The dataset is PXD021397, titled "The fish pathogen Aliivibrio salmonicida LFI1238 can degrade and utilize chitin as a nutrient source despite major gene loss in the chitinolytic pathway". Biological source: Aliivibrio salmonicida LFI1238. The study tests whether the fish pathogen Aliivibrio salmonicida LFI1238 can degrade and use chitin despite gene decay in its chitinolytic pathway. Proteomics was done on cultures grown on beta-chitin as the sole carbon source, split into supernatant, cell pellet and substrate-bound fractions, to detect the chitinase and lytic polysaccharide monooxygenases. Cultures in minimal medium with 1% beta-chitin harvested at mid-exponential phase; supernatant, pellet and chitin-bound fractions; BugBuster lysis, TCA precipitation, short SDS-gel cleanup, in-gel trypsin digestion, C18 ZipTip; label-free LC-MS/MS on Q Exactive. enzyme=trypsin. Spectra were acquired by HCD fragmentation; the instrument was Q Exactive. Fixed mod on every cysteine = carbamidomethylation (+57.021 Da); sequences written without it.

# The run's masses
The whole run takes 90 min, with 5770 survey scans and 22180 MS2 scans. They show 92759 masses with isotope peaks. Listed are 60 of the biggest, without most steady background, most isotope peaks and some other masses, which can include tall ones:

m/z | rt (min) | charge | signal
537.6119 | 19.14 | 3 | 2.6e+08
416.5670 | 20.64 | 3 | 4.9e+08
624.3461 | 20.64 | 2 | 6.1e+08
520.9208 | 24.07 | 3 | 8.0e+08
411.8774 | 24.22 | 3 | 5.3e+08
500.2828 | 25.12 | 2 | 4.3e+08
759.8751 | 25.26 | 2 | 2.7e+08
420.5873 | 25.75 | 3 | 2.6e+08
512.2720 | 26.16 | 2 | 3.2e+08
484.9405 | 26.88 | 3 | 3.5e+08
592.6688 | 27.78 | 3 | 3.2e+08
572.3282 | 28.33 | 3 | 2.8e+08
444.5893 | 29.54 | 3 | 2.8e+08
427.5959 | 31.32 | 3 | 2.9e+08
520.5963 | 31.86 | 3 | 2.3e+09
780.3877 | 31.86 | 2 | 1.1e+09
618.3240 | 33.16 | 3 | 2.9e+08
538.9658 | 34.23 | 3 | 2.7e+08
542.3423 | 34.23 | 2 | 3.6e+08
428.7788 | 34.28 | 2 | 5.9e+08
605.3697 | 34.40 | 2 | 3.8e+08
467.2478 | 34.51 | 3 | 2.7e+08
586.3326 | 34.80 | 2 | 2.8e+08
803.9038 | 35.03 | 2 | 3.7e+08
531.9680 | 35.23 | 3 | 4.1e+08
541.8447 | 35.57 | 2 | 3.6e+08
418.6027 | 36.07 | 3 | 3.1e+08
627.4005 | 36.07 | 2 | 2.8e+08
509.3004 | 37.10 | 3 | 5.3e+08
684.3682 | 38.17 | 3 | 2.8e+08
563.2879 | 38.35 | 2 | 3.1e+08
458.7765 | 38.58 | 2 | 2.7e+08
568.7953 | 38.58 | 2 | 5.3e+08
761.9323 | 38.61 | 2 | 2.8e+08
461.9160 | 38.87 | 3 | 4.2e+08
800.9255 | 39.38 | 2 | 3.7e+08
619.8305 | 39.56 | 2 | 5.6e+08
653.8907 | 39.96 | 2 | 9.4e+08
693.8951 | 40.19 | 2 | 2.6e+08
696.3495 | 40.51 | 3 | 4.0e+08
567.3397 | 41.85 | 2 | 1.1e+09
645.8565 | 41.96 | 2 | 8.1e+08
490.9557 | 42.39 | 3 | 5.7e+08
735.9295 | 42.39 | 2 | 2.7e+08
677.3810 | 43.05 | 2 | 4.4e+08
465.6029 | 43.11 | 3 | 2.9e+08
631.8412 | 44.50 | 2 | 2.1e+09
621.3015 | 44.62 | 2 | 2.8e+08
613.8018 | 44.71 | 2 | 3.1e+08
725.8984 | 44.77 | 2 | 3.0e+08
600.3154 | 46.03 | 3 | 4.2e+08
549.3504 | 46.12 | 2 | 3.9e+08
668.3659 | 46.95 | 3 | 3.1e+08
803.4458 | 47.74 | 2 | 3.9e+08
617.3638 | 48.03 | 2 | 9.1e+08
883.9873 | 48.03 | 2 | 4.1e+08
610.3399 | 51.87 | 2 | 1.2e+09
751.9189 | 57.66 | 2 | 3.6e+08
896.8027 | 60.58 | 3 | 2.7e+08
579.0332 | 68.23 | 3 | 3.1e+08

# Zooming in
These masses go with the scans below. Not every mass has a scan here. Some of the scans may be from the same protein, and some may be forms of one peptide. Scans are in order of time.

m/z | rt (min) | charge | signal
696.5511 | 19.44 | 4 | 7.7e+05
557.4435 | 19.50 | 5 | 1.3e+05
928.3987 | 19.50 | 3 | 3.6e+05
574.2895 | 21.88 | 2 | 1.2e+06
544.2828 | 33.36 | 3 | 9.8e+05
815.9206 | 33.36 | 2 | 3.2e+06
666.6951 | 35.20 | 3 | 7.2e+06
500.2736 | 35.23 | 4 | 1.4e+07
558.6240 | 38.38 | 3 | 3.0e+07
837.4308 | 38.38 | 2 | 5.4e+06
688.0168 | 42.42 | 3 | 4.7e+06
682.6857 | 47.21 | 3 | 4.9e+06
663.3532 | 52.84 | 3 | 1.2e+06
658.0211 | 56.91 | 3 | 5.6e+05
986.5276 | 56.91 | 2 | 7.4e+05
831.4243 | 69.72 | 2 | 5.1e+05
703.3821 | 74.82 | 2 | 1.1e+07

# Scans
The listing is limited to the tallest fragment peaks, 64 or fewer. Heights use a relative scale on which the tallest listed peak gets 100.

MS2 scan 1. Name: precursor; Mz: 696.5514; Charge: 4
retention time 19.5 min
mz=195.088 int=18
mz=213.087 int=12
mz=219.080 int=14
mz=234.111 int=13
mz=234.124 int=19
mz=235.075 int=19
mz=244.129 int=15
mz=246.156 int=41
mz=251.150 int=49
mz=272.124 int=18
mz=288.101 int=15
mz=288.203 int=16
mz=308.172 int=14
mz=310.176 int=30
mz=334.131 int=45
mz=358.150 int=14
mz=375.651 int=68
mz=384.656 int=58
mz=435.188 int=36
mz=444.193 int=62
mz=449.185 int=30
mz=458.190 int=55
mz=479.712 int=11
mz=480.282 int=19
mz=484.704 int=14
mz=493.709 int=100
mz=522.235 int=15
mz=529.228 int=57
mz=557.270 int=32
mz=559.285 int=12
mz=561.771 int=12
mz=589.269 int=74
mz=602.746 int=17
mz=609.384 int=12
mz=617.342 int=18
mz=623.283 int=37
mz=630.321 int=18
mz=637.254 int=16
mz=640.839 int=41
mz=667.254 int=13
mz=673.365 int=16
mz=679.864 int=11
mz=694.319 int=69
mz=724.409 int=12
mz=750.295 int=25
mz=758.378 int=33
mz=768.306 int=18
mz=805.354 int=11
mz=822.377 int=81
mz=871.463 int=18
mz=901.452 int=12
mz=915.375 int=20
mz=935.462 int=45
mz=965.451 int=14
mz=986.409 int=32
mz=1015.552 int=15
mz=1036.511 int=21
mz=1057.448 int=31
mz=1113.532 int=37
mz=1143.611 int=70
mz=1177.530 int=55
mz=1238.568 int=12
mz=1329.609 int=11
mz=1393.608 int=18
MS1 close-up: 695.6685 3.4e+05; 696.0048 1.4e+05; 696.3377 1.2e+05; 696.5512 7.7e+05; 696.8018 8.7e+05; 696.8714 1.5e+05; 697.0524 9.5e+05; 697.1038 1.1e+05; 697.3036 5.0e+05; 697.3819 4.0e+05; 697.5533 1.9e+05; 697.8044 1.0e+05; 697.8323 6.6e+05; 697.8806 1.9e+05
Peak identities: {"y2 +YK": 310.176, "y4 +GL": 480.282, "y5 +H": 617.342, "y8 +NSM(+15.99)": 965.451, "y10 +PD": 1177.530, "y10^2+": 589.269, "y12 +TD": 1393.608, "b2 +HG": 195.088, "b3 +Y": 358.150, "b6 +HGD": 667.254, "b6^2+": 334.131, "b7 +T": 768.306, "b7^2+": 384.656, "b8 +F": 915.375, "b8^2+": 458.190, "b9 +A": 986.409, "b9^2+": 493.709, "b10 +A": 1057.448, "b10^2+": 529.228, "b11^2+ +M(+15.99)": 602.746, "y8-CH4SO": 901.452, "y10-CH4SO": 1113.532, "y10-CH4SO^2+": 557.270, "y12-CH4SO": 1329.609, "b7-H2O": 750.295, "b7-H2O^2+": 375.651, "b8-H2O^2+": 449.185, "b9-H2O^2+": 484.704, "b12-H2O^2+": 637.254, "int DP": 213.087, "int AM(+15.99)": 219.080, "int M(+15.99)S": 235.075, "int HGL": 308.172, "int DTFA": 435.188}
Peptide matches: {"HGYHGDTFAAM(+15.99)SVTDPDNSM(+15.99)HGLYK": "99%"}

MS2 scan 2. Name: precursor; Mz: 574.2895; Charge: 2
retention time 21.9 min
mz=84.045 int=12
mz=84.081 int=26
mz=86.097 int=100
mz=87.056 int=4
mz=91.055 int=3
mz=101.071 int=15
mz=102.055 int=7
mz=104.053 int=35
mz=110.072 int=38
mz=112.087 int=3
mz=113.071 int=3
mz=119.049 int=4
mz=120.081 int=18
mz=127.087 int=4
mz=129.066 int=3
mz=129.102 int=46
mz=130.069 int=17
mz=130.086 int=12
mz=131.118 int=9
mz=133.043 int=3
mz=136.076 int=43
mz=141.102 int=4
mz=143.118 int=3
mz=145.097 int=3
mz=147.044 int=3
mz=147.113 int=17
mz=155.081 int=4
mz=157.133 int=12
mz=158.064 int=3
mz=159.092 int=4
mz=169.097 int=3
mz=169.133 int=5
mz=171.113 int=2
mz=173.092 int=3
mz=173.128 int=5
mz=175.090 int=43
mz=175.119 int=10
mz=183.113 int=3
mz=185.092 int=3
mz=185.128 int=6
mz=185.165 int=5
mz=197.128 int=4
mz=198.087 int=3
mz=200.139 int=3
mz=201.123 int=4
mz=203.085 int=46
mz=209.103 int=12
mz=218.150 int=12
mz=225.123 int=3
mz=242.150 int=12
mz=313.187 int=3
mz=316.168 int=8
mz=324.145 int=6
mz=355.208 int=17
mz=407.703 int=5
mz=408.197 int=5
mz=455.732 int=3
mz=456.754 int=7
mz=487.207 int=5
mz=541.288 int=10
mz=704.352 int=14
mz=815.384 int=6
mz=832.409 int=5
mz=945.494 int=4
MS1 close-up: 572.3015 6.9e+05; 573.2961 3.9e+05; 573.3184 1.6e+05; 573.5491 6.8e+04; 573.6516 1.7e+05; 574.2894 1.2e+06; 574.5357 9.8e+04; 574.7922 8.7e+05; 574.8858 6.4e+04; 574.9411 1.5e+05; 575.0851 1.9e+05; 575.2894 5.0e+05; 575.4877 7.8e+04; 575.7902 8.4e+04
Peak identities: {"y1 +K": 147.113, "y2 +A": 218.150, "y3 +H": 355.208, "y4 +W": 541.288, "y5 +Y": 704.352, "y6 +Q": 832.409, "y7 +L": 945.494, "b2 +MA": 203.085, "b3 +L": 316.168, "y1-H2O": 129.102, "y1-NH3": 130.086, "y2-H2O": 200.139, "y2-NH3": 201.123, "y6-NH3": 815.384, "y6-NH3^2+": 408.197, "a2": 175.090, "int AL-CO": 157.133, "int AL": 185.128, "int HA": 209.103, "int LQ": 242.150, "int ALQ": 313.187, "int WH": 324.145, "int YWH": 487.207, "Q-NH3 immonium": 84.045, "K-NH3 immonium": 84.081, "L/I immonium": 86.097, "Q immonium": 101.071, "M immonium": 104.053, "H immonium": 110.072, "Y immonium": 136.076, "W immonium": 159.092}
Peptide matches: {"MALQYWHAK": "99%"}

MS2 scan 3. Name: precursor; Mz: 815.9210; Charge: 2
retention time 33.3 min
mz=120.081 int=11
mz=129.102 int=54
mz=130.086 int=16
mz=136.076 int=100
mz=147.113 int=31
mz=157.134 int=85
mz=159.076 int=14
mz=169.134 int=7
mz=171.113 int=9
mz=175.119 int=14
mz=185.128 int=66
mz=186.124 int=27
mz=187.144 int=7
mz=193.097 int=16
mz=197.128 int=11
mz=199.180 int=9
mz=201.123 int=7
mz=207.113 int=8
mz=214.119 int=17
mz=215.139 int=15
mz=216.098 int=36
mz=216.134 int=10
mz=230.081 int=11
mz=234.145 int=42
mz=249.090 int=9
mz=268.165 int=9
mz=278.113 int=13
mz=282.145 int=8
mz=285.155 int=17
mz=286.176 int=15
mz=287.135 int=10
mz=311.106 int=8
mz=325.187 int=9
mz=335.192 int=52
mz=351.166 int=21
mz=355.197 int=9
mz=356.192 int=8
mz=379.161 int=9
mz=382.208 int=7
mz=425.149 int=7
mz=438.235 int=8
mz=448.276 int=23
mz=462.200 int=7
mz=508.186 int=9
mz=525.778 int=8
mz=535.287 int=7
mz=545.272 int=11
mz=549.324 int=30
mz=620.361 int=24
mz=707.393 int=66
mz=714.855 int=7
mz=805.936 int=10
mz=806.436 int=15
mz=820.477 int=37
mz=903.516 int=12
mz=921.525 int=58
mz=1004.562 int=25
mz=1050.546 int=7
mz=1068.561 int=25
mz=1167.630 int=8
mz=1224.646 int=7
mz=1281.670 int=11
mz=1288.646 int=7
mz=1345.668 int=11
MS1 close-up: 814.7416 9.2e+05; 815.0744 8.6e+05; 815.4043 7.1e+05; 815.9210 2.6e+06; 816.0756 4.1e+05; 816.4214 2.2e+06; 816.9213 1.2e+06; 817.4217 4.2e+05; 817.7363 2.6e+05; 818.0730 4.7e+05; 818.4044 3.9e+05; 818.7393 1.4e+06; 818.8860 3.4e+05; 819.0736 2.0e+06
Peak identities: {"y1 +K": 147.113, "y2 +S": 234.145, "y3 +T": 335.192, "y4 +L": 448.276, "y5 +T": 549.324, "y6 +A": 620.361, "y7 +S": 707.393, "y8 +L": 820.477, "y9 +T": 921.525, "y10 +M(+15.99)": 1068.561, "y12 +GY": 1288.646, "y13 +G": 1345.668, "b2 +AL": 185.128, "b3 +T": 286.176, "y1-H2O": 129.102, "y1-NH3": 130.086, "y2-H2O": 216.134, "y9-H2O": 903.516, "y10-CH4SO": 1004.562, "y10-H2O": 1050.546, "y10-H2O^2+": 525.778, "y11-CH4SO": 1167.630, "y12-CH4SO": 1224.646, "y13-CH4SO": 1281.670, "y14-H2O^2+": 714.855, "b3-H2O": 268.165, "b4-H2O": 325.187, "b5-H2O": 382.208, "b6-H2O": 545.272, "a2": 157.134, "int TG": 159.076, "int LT-CO": 187.144, "int LT-H2O": 197.128, "int LS": 201.123, "int LT": 215.139, "int TGG": 216.098, "int M(+15.99)T": 249.090, "int GGY": 278.113, "int YM(+15.99)": 311.106, "int TGGY": 379.161, "int GGYM(+15.99)": 425.149, "Y immonium": 136.076}
Peptide matches: {"ALTGGYM(+15.99)TLSATLTSK": "99%"}

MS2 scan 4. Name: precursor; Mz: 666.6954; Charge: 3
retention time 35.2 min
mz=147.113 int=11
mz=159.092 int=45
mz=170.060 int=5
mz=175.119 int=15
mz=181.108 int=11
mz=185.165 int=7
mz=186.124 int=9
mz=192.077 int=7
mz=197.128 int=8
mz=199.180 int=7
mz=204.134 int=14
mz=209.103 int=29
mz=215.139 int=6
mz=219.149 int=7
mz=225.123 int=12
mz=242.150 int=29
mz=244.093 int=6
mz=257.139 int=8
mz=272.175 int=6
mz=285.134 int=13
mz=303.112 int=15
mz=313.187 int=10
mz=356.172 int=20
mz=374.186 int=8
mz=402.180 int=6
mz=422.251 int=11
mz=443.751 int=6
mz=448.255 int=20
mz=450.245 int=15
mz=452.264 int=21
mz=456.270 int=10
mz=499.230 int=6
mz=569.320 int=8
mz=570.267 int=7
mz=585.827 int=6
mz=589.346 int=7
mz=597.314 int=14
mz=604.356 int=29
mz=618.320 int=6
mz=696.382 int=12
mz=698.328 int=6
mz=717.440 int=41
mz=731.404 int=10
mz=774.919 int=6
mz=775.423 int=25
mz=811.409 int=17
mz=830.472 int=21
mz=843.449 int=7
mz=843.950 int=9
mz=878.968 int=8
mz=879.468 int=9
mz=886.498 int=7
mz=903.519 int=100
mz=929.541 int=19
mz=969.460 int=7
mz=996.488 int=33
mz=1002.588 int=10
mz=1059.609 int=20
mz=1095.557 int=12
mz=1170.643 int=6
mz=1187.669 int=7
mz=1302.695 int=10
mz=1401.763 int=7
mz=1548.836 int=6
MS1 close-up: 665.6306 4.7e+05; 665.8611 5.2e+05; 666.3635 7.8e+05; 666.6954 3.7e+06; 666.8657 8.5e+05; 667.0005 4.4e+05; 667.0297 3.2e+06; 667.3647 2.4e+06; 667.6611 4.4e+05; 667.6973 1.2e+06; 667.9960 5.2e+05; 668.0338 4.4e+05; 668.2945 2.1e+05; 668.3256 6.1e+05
Peak identities: {"y1 +K": 147.113, "y2 +G": 204.134, "y4 +PF": 448.255, "y5 +R": 604.356, "y6 +I": 717.440, "y7 +W": 903.519, "y7^2+": 452.264, "y8 +V": 1002.588, "y9 +G": 1059.609, "y10 +Q": 1187.669, "y11 +D": 1302.695, "y12 +V": 1401.763, "y13 +F": 1548.836, "y13^2+": 774.919, "y14^2+ +H": 843.449, "y15^2+ +A": 878.968, "b2 +IQ": 242.150, "b3 +A": 313.187, "b4 +H": 450.245, "b5 +F": 597.314, "b6 +V": 696.382, "b7 +D": 811.409, "b9 +QG": 996.488, "b10 +V": 1095.557, "y2-H2O": 186.124, "y7-NH3": 886.498, "y7-NH3^2+": 443.751, "y10-NH3": 1170.643, "y10-NH3^2+": 585.827, "b2-NH3": 225.123, "a4": 422.251, "a5": 569.320, "int AH-CO": 181.108, "int AH": 209.103, "int DQ": 244.093, "int HF-CO": 257.139, "int HF": 285.134, "int AHF": 356.172, "int WIR": 456.270, "int HFVD": 499.230, "W immonium": 159.092, "y14^2+ iso1": 843.950, "y15^2+ iso1": 879.468}
Peptide matches: {"IQAHFVDQGVWIRPFGK": "99%"}

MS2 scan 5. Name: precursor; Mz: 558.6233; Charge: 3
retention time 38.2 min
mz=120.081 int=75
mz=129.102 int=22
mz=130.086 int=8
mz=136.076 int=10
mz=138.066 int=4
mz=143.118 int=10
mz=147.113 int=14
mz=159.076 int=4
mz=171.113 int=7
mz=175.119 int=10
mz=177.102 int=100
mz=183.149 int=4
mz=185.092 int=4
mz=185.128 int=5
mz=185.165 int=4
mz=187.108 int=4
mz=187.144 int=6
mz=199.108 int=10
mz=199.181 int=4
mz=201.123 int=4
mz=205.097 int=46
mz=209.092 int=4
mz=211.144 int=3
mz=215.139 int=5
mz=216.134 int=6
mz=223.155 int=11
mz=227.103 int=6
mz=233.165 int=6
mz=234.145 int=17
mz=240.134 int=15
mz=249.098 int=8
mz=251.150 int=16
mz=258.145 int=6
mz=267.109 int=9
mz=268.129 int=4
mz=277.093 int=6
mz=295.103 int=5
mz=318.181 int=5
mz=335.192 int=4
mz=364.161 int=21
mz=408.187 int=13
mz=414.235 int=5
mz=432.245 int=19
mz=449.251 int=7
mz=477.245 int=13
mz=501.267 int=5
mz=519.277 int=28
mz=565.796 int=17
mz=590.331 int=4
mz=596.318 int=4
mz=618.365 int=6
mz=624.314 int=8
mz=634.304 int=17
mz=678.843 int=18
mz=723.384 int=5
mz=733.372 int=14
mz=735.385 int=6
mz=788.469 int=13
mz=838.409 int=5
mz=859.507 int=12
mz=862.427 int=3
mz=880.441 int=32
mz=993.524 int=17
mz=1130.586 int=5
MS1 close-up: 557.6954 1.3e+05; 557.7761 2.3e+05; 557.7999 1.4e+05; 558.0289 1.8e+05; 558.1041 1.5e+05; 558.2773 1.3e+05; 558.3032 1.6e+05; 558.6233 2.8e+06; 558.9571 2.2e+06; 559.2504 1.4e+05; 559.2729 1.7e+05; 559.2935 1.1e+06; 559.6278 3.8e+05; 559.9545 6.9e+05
Peak identities: {"y1 +K": 147.113, "y2 +S": 234.145, "y3 +T": 335.192, "y4 +P": 432.245, "y5 +S": 519.277, "y6 +D": 634.304, "y7 +V": 733.372, "y8 +F": 880.441, "y9 +L": 993.524, "y10 +H": 1130.586, "y10^2+": 565.796, "y12^2+ +PE": 678.843, "y13^2+ +L": 735.385, "b2 +GF": 205.097, "b3 +L": 318.181, "y1-H2O": 129.102, "y1-NH3": 130.086, "y2-H2O": 216.134, "y4-H2O": 414.235, "y5-H2O": 501.267, "y8-H2O": 862.427, "a2": 177.102, "int PT-CO": 171.113, "int LP-CO": 183.149, "int SP": 185.092, "int PT": 199.108, "int PE-H2O": 209.092, "int LP": 211.144, "int HL-CO": 223.155, "int PE": 227.103, "int EH-H2O": 249.098, "int HL": 251.150, "int EH": 267.109, "int PEH": 364.161, "int LPEH": 477.245, "int PEHLF": 624.314, "int PEHLFV": 723.384, "F immonium": 120.081}
Peptide matches: {"GFLPEHLFVDSPTSK": "99%"}

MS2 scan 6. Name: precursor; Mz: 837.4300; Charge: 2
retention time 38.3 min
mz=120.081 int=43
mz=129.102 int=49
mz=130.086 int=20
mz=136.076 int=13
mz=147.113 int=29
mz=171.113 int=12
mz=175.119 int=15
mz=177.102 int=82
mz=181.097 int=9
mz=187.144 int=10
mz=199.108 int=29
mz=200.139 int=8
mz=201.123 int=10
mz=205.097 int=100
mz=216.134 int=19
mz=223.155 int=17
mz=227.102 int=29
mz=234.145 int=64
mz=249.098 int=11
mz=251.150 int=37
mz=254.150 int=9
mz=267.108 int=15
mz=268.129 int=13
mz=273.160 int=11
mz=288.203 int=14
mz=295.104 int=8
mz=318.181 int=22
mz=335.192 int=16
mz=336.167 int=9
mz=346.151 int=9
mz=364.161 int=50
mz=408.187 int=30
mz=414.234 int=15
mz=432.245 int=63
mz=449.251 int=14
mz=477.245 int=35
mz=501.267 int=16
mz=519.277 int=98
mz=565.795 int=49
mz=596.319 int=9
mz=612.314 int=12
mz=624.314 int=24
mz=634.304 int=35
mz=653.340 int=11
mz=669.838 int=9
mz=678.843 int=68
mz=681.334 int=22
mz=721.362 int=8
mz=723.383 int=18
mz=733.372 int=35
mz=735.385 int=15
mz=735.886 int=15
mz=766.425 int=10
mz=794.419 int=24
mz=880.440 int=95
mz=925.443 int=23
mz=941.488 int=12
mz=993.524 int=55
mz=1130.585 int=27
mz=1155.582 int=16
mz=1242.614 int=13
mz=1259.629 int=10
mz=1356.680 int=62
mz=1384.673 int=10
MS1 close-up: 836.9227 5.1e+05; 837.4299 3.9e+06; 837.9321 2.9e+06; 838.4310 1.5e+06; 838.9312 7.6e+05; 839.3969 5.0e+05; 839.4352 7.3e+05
The same neutral mass as scan 5, at another charge and at about the same time. Recurring here: scan 5's y6, y7, y8, y9, y10, y10^2+, y12^2+ and y13^2+.
Peak identities: {"y1 +K": 147.113, "y2 +S": 234.145, "y3 +T": 335.192, "y4 +P": 432.245, "y5 +S": 519.277, "y6 +D": 634.304, "y7 +V": 733.372, "y8 +F": 880.440, "y9 +L": 993.524, "y10 +H": 1130.585, "y10^2+": 565.795, "y11 +E": 1259.629, "y12 +P": 1356.680, "y12^2+": 678.843, "y13^2+ +L": 735.385, "b2 +GF": 205.097, "b3 +L": 318.181, "b6 +PEH": 681.334, "b7 +L": 794.419, "b8 +F": 941.488, "b10 +VD": 1155.582, "b11 +S": 1242.614, "y1-H2O": 129.102, "y1-NH3": 130.086, "y2-H2O": 216.134, "y4-H2O": 414.234, "y5-H2O": 501.267, "y12-H2O^2+": 669.838, "a2": 177.102, "a6": 653.340, "a7": 766.425, "int PT-CO": 171.113, "int PT-H2O": 181.097, "int PT": 199.108, "int HL-CO": 223.155, "int PE": 227.102, "int EH-H2O": 249.098, "int HL": 251.150, "int EH": 267.108, "int PEH-H2O": 346.151, "int PEH": 364.161, "int LPEH": 477.245, "int PEHLF": 624.314, "int PEHLFV": 723.383, "F immonium": 120.081, "y13^2+ iso1": 735.886}
Peptide matches: {"GFLPEHLFVDSPTSK": "99%"}

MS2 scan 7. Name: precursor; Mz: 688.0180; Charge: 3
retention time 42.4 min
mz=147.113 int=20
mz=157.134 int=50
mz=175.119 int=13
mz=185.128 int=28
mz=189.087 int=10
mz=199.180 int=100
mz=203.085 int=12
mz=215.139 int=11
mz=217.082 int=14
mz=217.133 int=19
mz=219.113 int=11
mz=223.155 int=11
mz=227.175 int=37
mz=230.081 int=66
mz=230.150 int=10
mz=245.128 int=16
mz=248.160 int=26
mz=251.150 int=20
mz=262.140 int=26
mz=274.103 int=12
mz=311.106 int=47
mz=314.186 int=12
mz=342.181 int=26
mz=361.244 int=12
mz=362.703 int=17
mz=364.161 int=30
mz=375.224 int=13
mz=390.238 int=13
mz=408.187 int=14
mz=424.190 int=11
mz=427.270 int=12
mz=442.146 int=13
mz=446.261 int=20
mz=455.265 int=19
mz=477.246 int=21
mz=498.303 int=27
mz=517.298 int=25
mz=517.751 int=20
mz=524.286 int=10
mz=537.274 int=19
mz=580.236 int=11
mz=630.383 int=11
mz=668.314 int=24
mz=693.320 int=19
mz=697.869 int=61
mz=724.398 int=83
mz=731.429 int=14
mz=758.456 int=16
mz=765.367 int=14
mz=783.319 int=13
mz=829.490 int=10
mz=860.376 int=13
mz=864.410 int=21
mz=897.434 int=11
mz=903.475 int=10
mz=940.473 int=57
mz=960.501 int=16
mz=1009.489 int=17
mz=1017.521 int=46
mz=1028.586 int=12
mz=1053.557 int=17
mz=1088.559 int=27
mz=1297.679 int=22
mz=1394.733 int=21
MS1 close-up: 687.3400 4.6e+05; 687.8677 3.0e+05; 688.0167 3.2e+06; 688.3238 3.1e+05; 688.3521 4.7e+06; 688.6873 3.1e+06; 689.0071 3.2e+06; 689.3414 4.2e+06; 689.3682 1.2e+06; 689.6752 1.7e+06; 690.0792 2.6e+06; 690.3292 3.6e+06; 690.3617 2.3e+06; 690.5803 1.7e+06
Peak identities: {"y1 +K": 147.113, "y2 +T": 248.160, "y3 +I": 361.244, "y4 +H": 498.303, "y6 +PE": 724.398, "y6^2+": 362.703, "y8 +SE": 940.473, "y9 +I": 1053.557, "y11 +PF": 1297.679, "y12 +P": 1394.733, "y12^2+": 697.869, "b2 +LI": 227.175, "b3 +Y": 390.238, "b4 +M(+15.99)": 537.274, "b5 +M": 668.314, "b6 +P": 765.367, "b8 +PF": 1009.489, "y2-H2O": 230.150, "a2": 199.180, "int SE-CO": 189.087, "int IT": 215.139, "int SE": 217.082, "int PF-CO": 217.133, "int HI-CO": 223.155, "int PF": 245.128, "int HI": 251.150, "int YM(+15.99)": 311.106, "int PPF": 342.181, "int PEH": 364.161, "int IYM(+15.99)": 424.190, "int YM(+15.99)M": 442.146, "int PPFI": 455.265, "int PEHI": 477.246}
Peptide matches: {"LIYM(+15.99)MPPFISEPEHITK": "90%", "LIYMM(+15.99)PPFISEPEHITK": "10%"}

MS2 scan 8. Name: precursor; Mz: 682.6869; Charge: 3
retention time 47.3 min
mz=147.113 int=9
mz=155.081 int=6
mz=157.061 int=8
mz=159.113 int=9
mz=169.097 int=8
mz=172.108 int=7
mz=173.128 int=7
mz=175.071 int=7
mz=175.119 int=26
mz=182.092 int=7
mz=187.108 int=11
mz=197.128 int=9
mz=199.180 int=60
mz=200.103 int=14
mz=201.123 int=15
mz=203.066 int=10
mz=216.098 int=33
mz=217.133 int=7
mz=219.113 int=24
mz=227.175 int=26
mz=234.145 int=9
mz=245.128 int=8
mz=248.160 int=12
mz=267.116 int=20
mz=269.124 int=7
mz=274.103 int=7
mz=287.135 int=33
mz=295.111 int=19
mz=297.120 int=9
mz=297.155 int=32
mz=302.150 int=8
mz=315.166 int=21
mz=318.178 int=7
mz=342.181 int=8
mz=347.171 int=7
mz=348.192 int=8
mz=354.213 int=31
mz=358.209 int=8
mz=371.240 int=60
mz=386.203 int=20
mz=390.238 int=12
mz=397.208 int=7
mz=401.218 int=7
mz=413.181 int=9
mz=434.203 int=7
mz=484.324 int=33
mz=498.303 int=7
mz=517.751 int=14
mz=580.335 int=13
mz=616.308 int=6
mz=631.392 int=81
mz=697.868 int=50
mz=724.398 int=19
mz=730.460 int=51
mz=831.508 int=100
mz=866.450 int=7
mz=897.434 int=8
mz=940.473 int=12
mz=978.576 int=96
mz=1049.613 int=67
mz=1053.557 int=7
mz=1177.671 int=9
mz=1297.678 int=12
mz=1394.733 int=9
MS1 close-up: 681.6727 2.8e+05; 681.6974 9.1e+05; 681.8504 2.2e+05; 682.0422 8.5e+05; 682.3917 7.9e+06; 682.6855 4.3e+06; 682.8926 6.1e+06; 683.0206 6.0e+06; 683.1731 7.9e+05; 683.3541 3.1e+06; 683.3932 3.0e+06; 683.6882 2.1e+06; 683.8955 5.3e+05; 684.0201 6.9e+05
Against scan 7, this peptide measures about 15.99 Da lighter. Shared peaks include scan 7's y2, y4, y6, y8, y9, y11, y12 and y12^2+.
Peak identities: {"y1 +K": 147.113, "y2 +T": 248.160, "y4 +HI": 498.303, "y6 +PE": 724.398, "y8 +SE": 940.473, "y9 +I": 1053.557, "y11 +PF": 1297.678, "y12 +P": 1394.733, "y12^2+": 697.868, "b2 +LI": 227.175, "b3 +Y": 390.238, "a2": 199.180}
Peptide matches: {"LIYMMPPFISEPEHITK": "99%"}
Another precursor seems to contribute: VSQAFTVFLPVR (2+, m/z 682.39): y1 175.119, b2 187.108, b3 315.166, y3 371.240, b4 386.203, y4 484.324, y5 631.392, y6 730.460, y7 831.508, y8 978.576, y9 1049.613, y10 1177.671

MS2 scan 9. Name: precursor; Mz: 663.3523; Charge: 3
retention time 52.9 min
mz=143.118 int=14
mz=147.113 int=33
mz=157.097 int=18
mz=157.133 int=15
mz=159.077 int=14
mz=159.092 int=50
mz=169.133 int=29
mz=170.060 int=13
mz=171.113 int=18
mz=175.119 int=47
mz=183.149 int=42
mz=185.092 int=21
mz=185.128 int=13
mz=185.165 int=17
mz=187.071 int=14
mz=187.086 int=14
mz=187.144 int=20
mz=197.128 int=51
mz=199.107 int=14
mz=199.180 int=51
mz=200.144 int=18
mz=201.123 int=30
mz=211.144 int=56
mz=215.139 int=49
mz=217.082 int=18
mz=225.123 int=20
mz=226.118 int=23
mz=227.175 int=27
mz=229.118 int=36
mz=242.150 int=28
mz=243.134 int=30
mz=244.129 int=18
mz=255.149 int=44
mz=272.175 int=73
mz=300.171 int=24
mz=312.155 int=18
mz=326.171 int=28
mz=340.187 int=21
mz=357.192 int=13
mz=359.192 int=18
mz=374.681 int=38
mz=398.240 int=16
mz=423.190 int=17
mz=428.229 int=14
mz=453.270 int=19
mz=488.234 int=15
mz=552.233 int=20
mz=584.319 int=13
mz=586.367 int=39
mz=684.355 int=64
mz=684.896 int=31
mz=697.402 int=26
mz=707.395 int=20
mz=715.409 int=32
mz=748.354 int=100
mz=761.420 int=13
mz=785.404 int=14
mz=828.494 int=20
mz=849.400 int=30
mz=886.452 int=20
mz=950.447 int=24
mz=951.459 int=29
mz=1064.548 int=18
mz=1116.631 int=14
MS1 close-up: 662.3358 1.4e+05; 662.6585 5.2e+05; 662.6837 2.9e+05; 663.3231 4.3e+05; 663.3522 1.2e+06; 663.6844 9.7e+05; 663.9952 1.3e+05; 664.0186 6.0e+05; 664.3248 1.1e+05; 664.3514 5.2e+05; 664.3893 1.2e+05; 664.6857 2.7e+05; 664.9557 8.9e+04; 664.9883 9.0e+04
Peak identities: {"y1 +K": 147.113, "y3 +M(+15.99)E": 423.190, "y4 +E": 552.233, "y6 +PV": 748.354, "y6^2+": 374.681, "y7 +T": 849.400, "y8 +T": 950.447, "b2 +WL": 300.171, "b3 +G": 357.192, "b4 +A": 428.229, "b7 +IGV": 697.402, "y3-CH4SO": 359.192, "y4-CH4SO": 488.234, "y6-CH4SO": 684.355, "y7-CH4SO": 785.404, "y8-CH4SO": 886.452, "a2": 272.175, "int LGA": 242.150, "int PVE": 326.171, "W immonium": 159.092, "y8 iso1": 951.459}
Peptide matches: {"WLGAIGVVELTTPVEM(+15.99)EK": "99%"}

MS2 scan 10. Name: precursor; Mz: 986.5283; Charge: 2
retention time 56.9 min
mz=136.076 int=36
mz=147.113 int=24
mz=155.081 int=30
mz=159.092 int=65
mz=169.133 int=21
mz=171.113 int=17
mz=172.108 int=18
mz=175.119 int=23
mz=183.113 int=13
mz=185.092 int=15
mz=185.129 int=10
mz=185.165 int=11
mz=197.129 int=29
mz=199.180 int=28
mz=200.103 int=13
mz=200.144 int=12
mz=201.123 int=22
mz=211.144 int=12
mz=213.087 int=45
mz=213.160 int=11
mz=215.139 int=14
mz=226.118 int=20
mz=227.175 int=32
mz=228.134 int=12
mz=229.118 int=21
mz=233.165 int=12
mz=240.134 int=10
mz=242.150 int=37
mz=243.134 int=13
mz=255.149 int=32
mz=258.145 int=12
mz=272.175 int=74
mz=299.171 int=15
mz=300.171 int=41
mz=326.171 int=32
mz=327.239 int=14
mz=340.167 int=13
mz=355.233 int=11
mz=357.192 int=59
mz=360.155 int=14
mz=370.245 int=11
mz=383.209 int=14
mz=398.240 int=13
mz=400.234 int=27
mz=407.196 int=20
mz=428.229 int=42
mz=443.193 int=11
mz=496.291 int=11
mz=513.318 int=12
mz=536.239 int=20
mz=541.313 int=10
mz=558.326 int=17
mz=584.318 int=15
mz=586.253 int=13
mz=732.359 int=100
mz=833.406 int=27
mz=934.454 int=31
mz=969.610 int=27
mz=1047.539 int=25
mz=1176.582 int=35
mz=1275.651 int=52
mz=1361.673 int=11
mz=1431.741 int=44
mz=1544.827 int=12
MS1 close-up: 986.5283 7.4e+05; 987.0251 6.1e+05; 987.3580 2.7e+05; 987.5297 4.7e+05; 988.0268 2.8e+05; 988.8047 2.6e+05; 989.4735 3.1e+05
Relative to scan 9, this peptide measures about 15.99 Da lighter. Recurring here: scan 9's b2, b3, b4 and y1. Moved by the same mass: that scan's y3 to 407.196, y4 to 536.239, y6 to 732.359, y7 to 833.406, y8 to 934.454.
Peak identities: {"y1 +K": 147.113, "y3 +ME": 407.196, "y4 +E": 536.239, "y6 +PV": 732.359, "y7 +T": 833.406, "y8 +T": 934.454, "y9 +L": 1047.539, "y10 +E": 1176.582, "y11 +V": 1275.651, "y13 +GV": 1431.741, "y14 +I": 1544.827, "b2 +WL": 300.171, "b3 +G": 357.192, "b4 +A": 428.229, "b5 +I": 541.313, "y2-H2O": 258.145, "a2": 272.175, "a4": 400.234, "a5": 513.318, "int PV-CO": 169.133, "int LG": 171.113, "int AI": 185.129, "int PV": 197.129, "int VE-CO": 201.123, "int LT": 215.139, "int VE": 229.118, "int LGA": 242.150, "int EL": 243.134, "int GAIG": 299.171, "int PVE": 326.171, "int LGAI": 355.233, "int PVEME": 586.253, "W immonium": 159.092}
Peptide matches: {"WLGAIGVVELTTPVEMEK": "99%"}

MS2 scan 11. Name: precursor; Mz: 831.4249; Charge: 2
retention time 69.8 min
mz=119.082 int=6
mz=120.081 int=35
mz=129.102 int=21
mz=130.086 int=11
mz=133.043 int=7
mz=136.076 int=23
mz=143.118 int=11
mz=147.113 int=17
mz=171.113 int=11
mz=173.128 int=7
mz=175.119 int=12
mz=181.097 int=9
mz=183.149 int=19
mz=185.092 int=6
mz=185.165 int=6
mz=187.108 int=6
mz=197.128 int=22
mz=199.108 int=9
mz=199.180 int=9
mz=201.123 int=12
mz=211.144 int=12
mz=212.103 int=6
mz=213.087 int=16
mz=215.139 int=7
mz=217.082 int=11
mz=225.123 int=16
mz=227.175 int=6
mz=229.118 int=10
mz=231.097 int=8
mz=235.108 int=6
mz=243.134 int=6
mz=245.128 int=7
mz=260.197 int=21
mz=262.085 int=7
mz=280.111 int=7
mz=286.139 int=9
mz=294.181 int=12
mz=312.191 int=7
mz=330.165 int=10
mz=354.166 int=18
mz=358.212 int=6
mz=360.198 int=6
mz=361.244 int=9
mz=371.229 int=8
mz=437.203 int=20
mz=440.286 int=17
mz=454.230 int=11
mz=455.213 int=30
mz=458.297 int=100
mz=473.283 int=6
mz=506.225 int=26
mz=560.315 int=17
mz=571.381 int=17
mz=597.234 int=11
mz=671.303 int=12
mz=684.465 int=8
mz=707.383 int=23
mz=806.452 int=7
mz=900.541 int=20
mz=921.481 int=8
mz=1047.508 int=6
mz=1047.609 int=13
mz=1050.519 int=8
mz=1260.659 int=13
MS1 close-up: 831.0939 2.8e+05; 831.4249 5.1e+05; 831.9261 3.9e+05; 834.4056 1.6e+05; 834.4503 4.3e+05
Peak identities: {"y1 +K": 147.113, "y2 +L": 260.197, "y3 +T": 361.244, "y4 +P": 458.297, "y5 +L": 571.381, "y6 +L": 684.465, "y8 +SE": 900.541, "y9 +F": 1047.609, "b2 +(-17.03)-QI": 225.123, "b3 +E": 354.166, "b4 +T": 455.213, "y1-H2O": 129.102, "y1-NH3": 130.086, "y4-H2O": 440.286, "b4-H2O": 437.203, "b5-H2O": 597.234, "a2": 197.128, "int PT-CO": 171.113, "int PT-H2O": 181.097, "int LP-CO": 183.149, "int PT": 199.108, "int LL-CO": 199.180, "int LP": 211.144, "int ET-H2O": 213.087, "int TL": 215.139, "int SE": 217.082, "int LL": 227.175, "int ET": 231.097, "int FS": 235.108, "int IE": 243.134, "int TC": 262.085, "int LPT-H2O": 294.181, "int LPT": 312.191, "int SEL": 330.165, "F immonium": 120.081, "C(cam) immonium": 133.043}
Peptide matches: {"(-17.03)-QIETCFSELLPTLK": "99%"}

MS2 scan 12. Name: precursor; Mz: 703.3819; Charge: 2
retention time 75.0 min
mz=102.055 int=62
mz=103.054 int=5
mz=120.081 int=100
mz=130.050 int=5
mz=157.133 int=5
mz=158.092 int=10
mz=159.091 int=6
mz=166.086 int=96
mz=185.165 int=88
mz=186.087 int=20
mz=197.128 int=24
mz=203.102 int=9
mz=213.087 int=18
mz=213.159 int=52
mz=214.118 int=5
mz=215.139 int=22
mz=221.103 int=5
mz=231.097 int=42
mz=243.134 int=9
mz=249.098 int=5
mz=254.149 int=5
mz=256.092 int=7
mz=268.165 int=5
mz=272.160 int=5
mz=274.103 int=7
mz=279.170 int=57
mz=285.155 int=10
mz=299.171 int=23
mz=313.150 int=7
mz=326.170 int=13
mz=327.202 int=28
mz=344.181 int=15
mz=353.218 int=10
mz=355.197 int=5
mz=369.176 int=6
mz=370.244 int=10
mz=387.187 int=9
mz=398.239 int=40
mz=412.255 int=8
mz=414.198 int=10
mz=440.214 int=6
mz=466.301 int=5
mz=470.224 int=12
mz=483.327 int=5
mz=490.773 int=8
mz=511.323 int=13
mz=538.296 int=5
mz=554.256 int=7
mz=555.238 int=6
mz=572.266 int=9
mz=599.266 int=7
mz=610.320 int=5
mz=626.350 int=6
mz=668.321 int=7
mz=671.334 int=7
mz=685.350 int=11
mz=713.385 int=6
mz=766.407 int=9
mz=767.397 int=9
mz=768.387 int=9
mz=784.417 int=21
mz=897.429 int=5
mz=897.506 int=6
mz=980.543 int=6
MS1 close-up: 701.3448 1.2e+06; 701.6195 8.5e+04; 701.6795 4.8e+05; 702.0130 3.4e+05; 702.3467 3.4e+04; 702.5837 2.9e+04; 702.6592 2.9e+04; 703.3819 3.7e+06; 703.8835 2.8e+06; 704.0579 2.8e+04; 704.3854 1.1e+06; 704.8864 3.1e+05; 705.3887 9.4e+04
Peak identities: {"y1 +F": 166.086, "y2 +L": 279.170, "b2 +LV": 213.159, "b3 +N": 327.202, "b4 +A": 398.239, "b5 +I": 511.323, "b6 +D": 626.350, "b7 +S": 713.385, "b8 +A": 784.417, "b9 +L": 897.506, "b8-H2O": 766.407, "b8-NH3": 767.397, "b10-H2O": 980.543, "a2": 185.165, "a4": 370.244, "a5": 483.327, "int NA-CO": 158.092, "int NA": 186.087, "int LT-H2O": 197.128, "int TE-CO": 203.102, "int TE-H2O": 213.087, "int VN": 214.118, "int LT": 215.139, "int TE": 231.097, "int EL": 243.134, "int SAL-H2O": 254.149, "int DSA-H2O": 256.092, "int SAL": 272.160, "int DSA": 274.103, "int VNA": 285.155, "int NAI": 299.171, "int LTE-H2O": 326.170, "int LTE": 344.181, "int AIDS": 387.187, "int NAID": 414.198, "E immonium": 102.055, "F immonium": 120.081}
Peptide matches: {"LVNAIDSALTELF": "99%"}

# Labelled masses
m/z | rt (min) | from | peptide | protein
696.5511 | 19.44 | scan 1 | HGYHGDTFAAM(+15.99)SVTDPDNSM(+15.99)HGLYK | bioA
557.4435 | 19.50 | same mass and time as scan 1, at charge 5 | HGYHGDTFAAM(+15.99)SVTDPDNSM(+15.99)HGLYK | bioA
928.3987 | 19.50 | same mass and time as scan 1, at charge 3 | HGYHGDTFAAM(+15.99)SVTDPDNSM(+15.99)HGLYK | bioA
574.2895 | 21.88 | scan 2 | MALQYWHAK | bioA
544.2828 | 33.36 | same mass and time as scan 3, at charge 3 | ALTGGYM(+15.99)TLSATLTSK | bioA
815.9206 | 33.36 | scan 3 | ALTGGYM(+15.99)TLSATLTSK | bioA
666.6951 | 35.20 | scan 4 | IQAHFVDQGVWIRPFGK | bioA
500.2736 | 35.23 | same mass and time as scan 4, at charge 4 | IQAHFVDQGVWIRPFGK | bioA
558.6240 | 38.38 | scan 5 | GFLPEHLFVDSPTSK | bioA
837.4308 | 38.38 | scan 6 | GFLPEHLFVDSPTSK | bioA
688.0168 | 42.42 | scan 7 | LIYM(+15.99)MPPFISEPEHITK (site uncertain) | bioA
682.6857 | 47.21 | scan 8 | LIYMMPPFISEPEHITK | bioA
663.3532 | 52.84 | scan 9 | WLGAIGVVELTTPVEM(+15.99)EK | bioA
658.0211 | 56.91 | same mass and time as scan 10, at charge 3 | WLGAIGVVELTTPVEMEK | bioA
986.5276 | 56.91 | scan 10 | WLGAIGVVELTTPVEMEK | bioA
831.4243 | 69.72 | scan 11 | (-17.03)-QIETCFSELLPTLK | bioA
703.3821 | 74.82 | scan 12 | LVNAIDSALTELF | bioA

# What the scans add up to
- Scans 1, 2, 3, 4, 5, 6, 7, 8, 9, 10, 11 and 12: 9 peptides of Adenosylmethionine-8-amino-7-oxononanoate aminotransferase (bioA, B6ESC8). These scans cover residues 123-131, 143-182, 276-291, 339-352 and 362-426 of its 426 residues.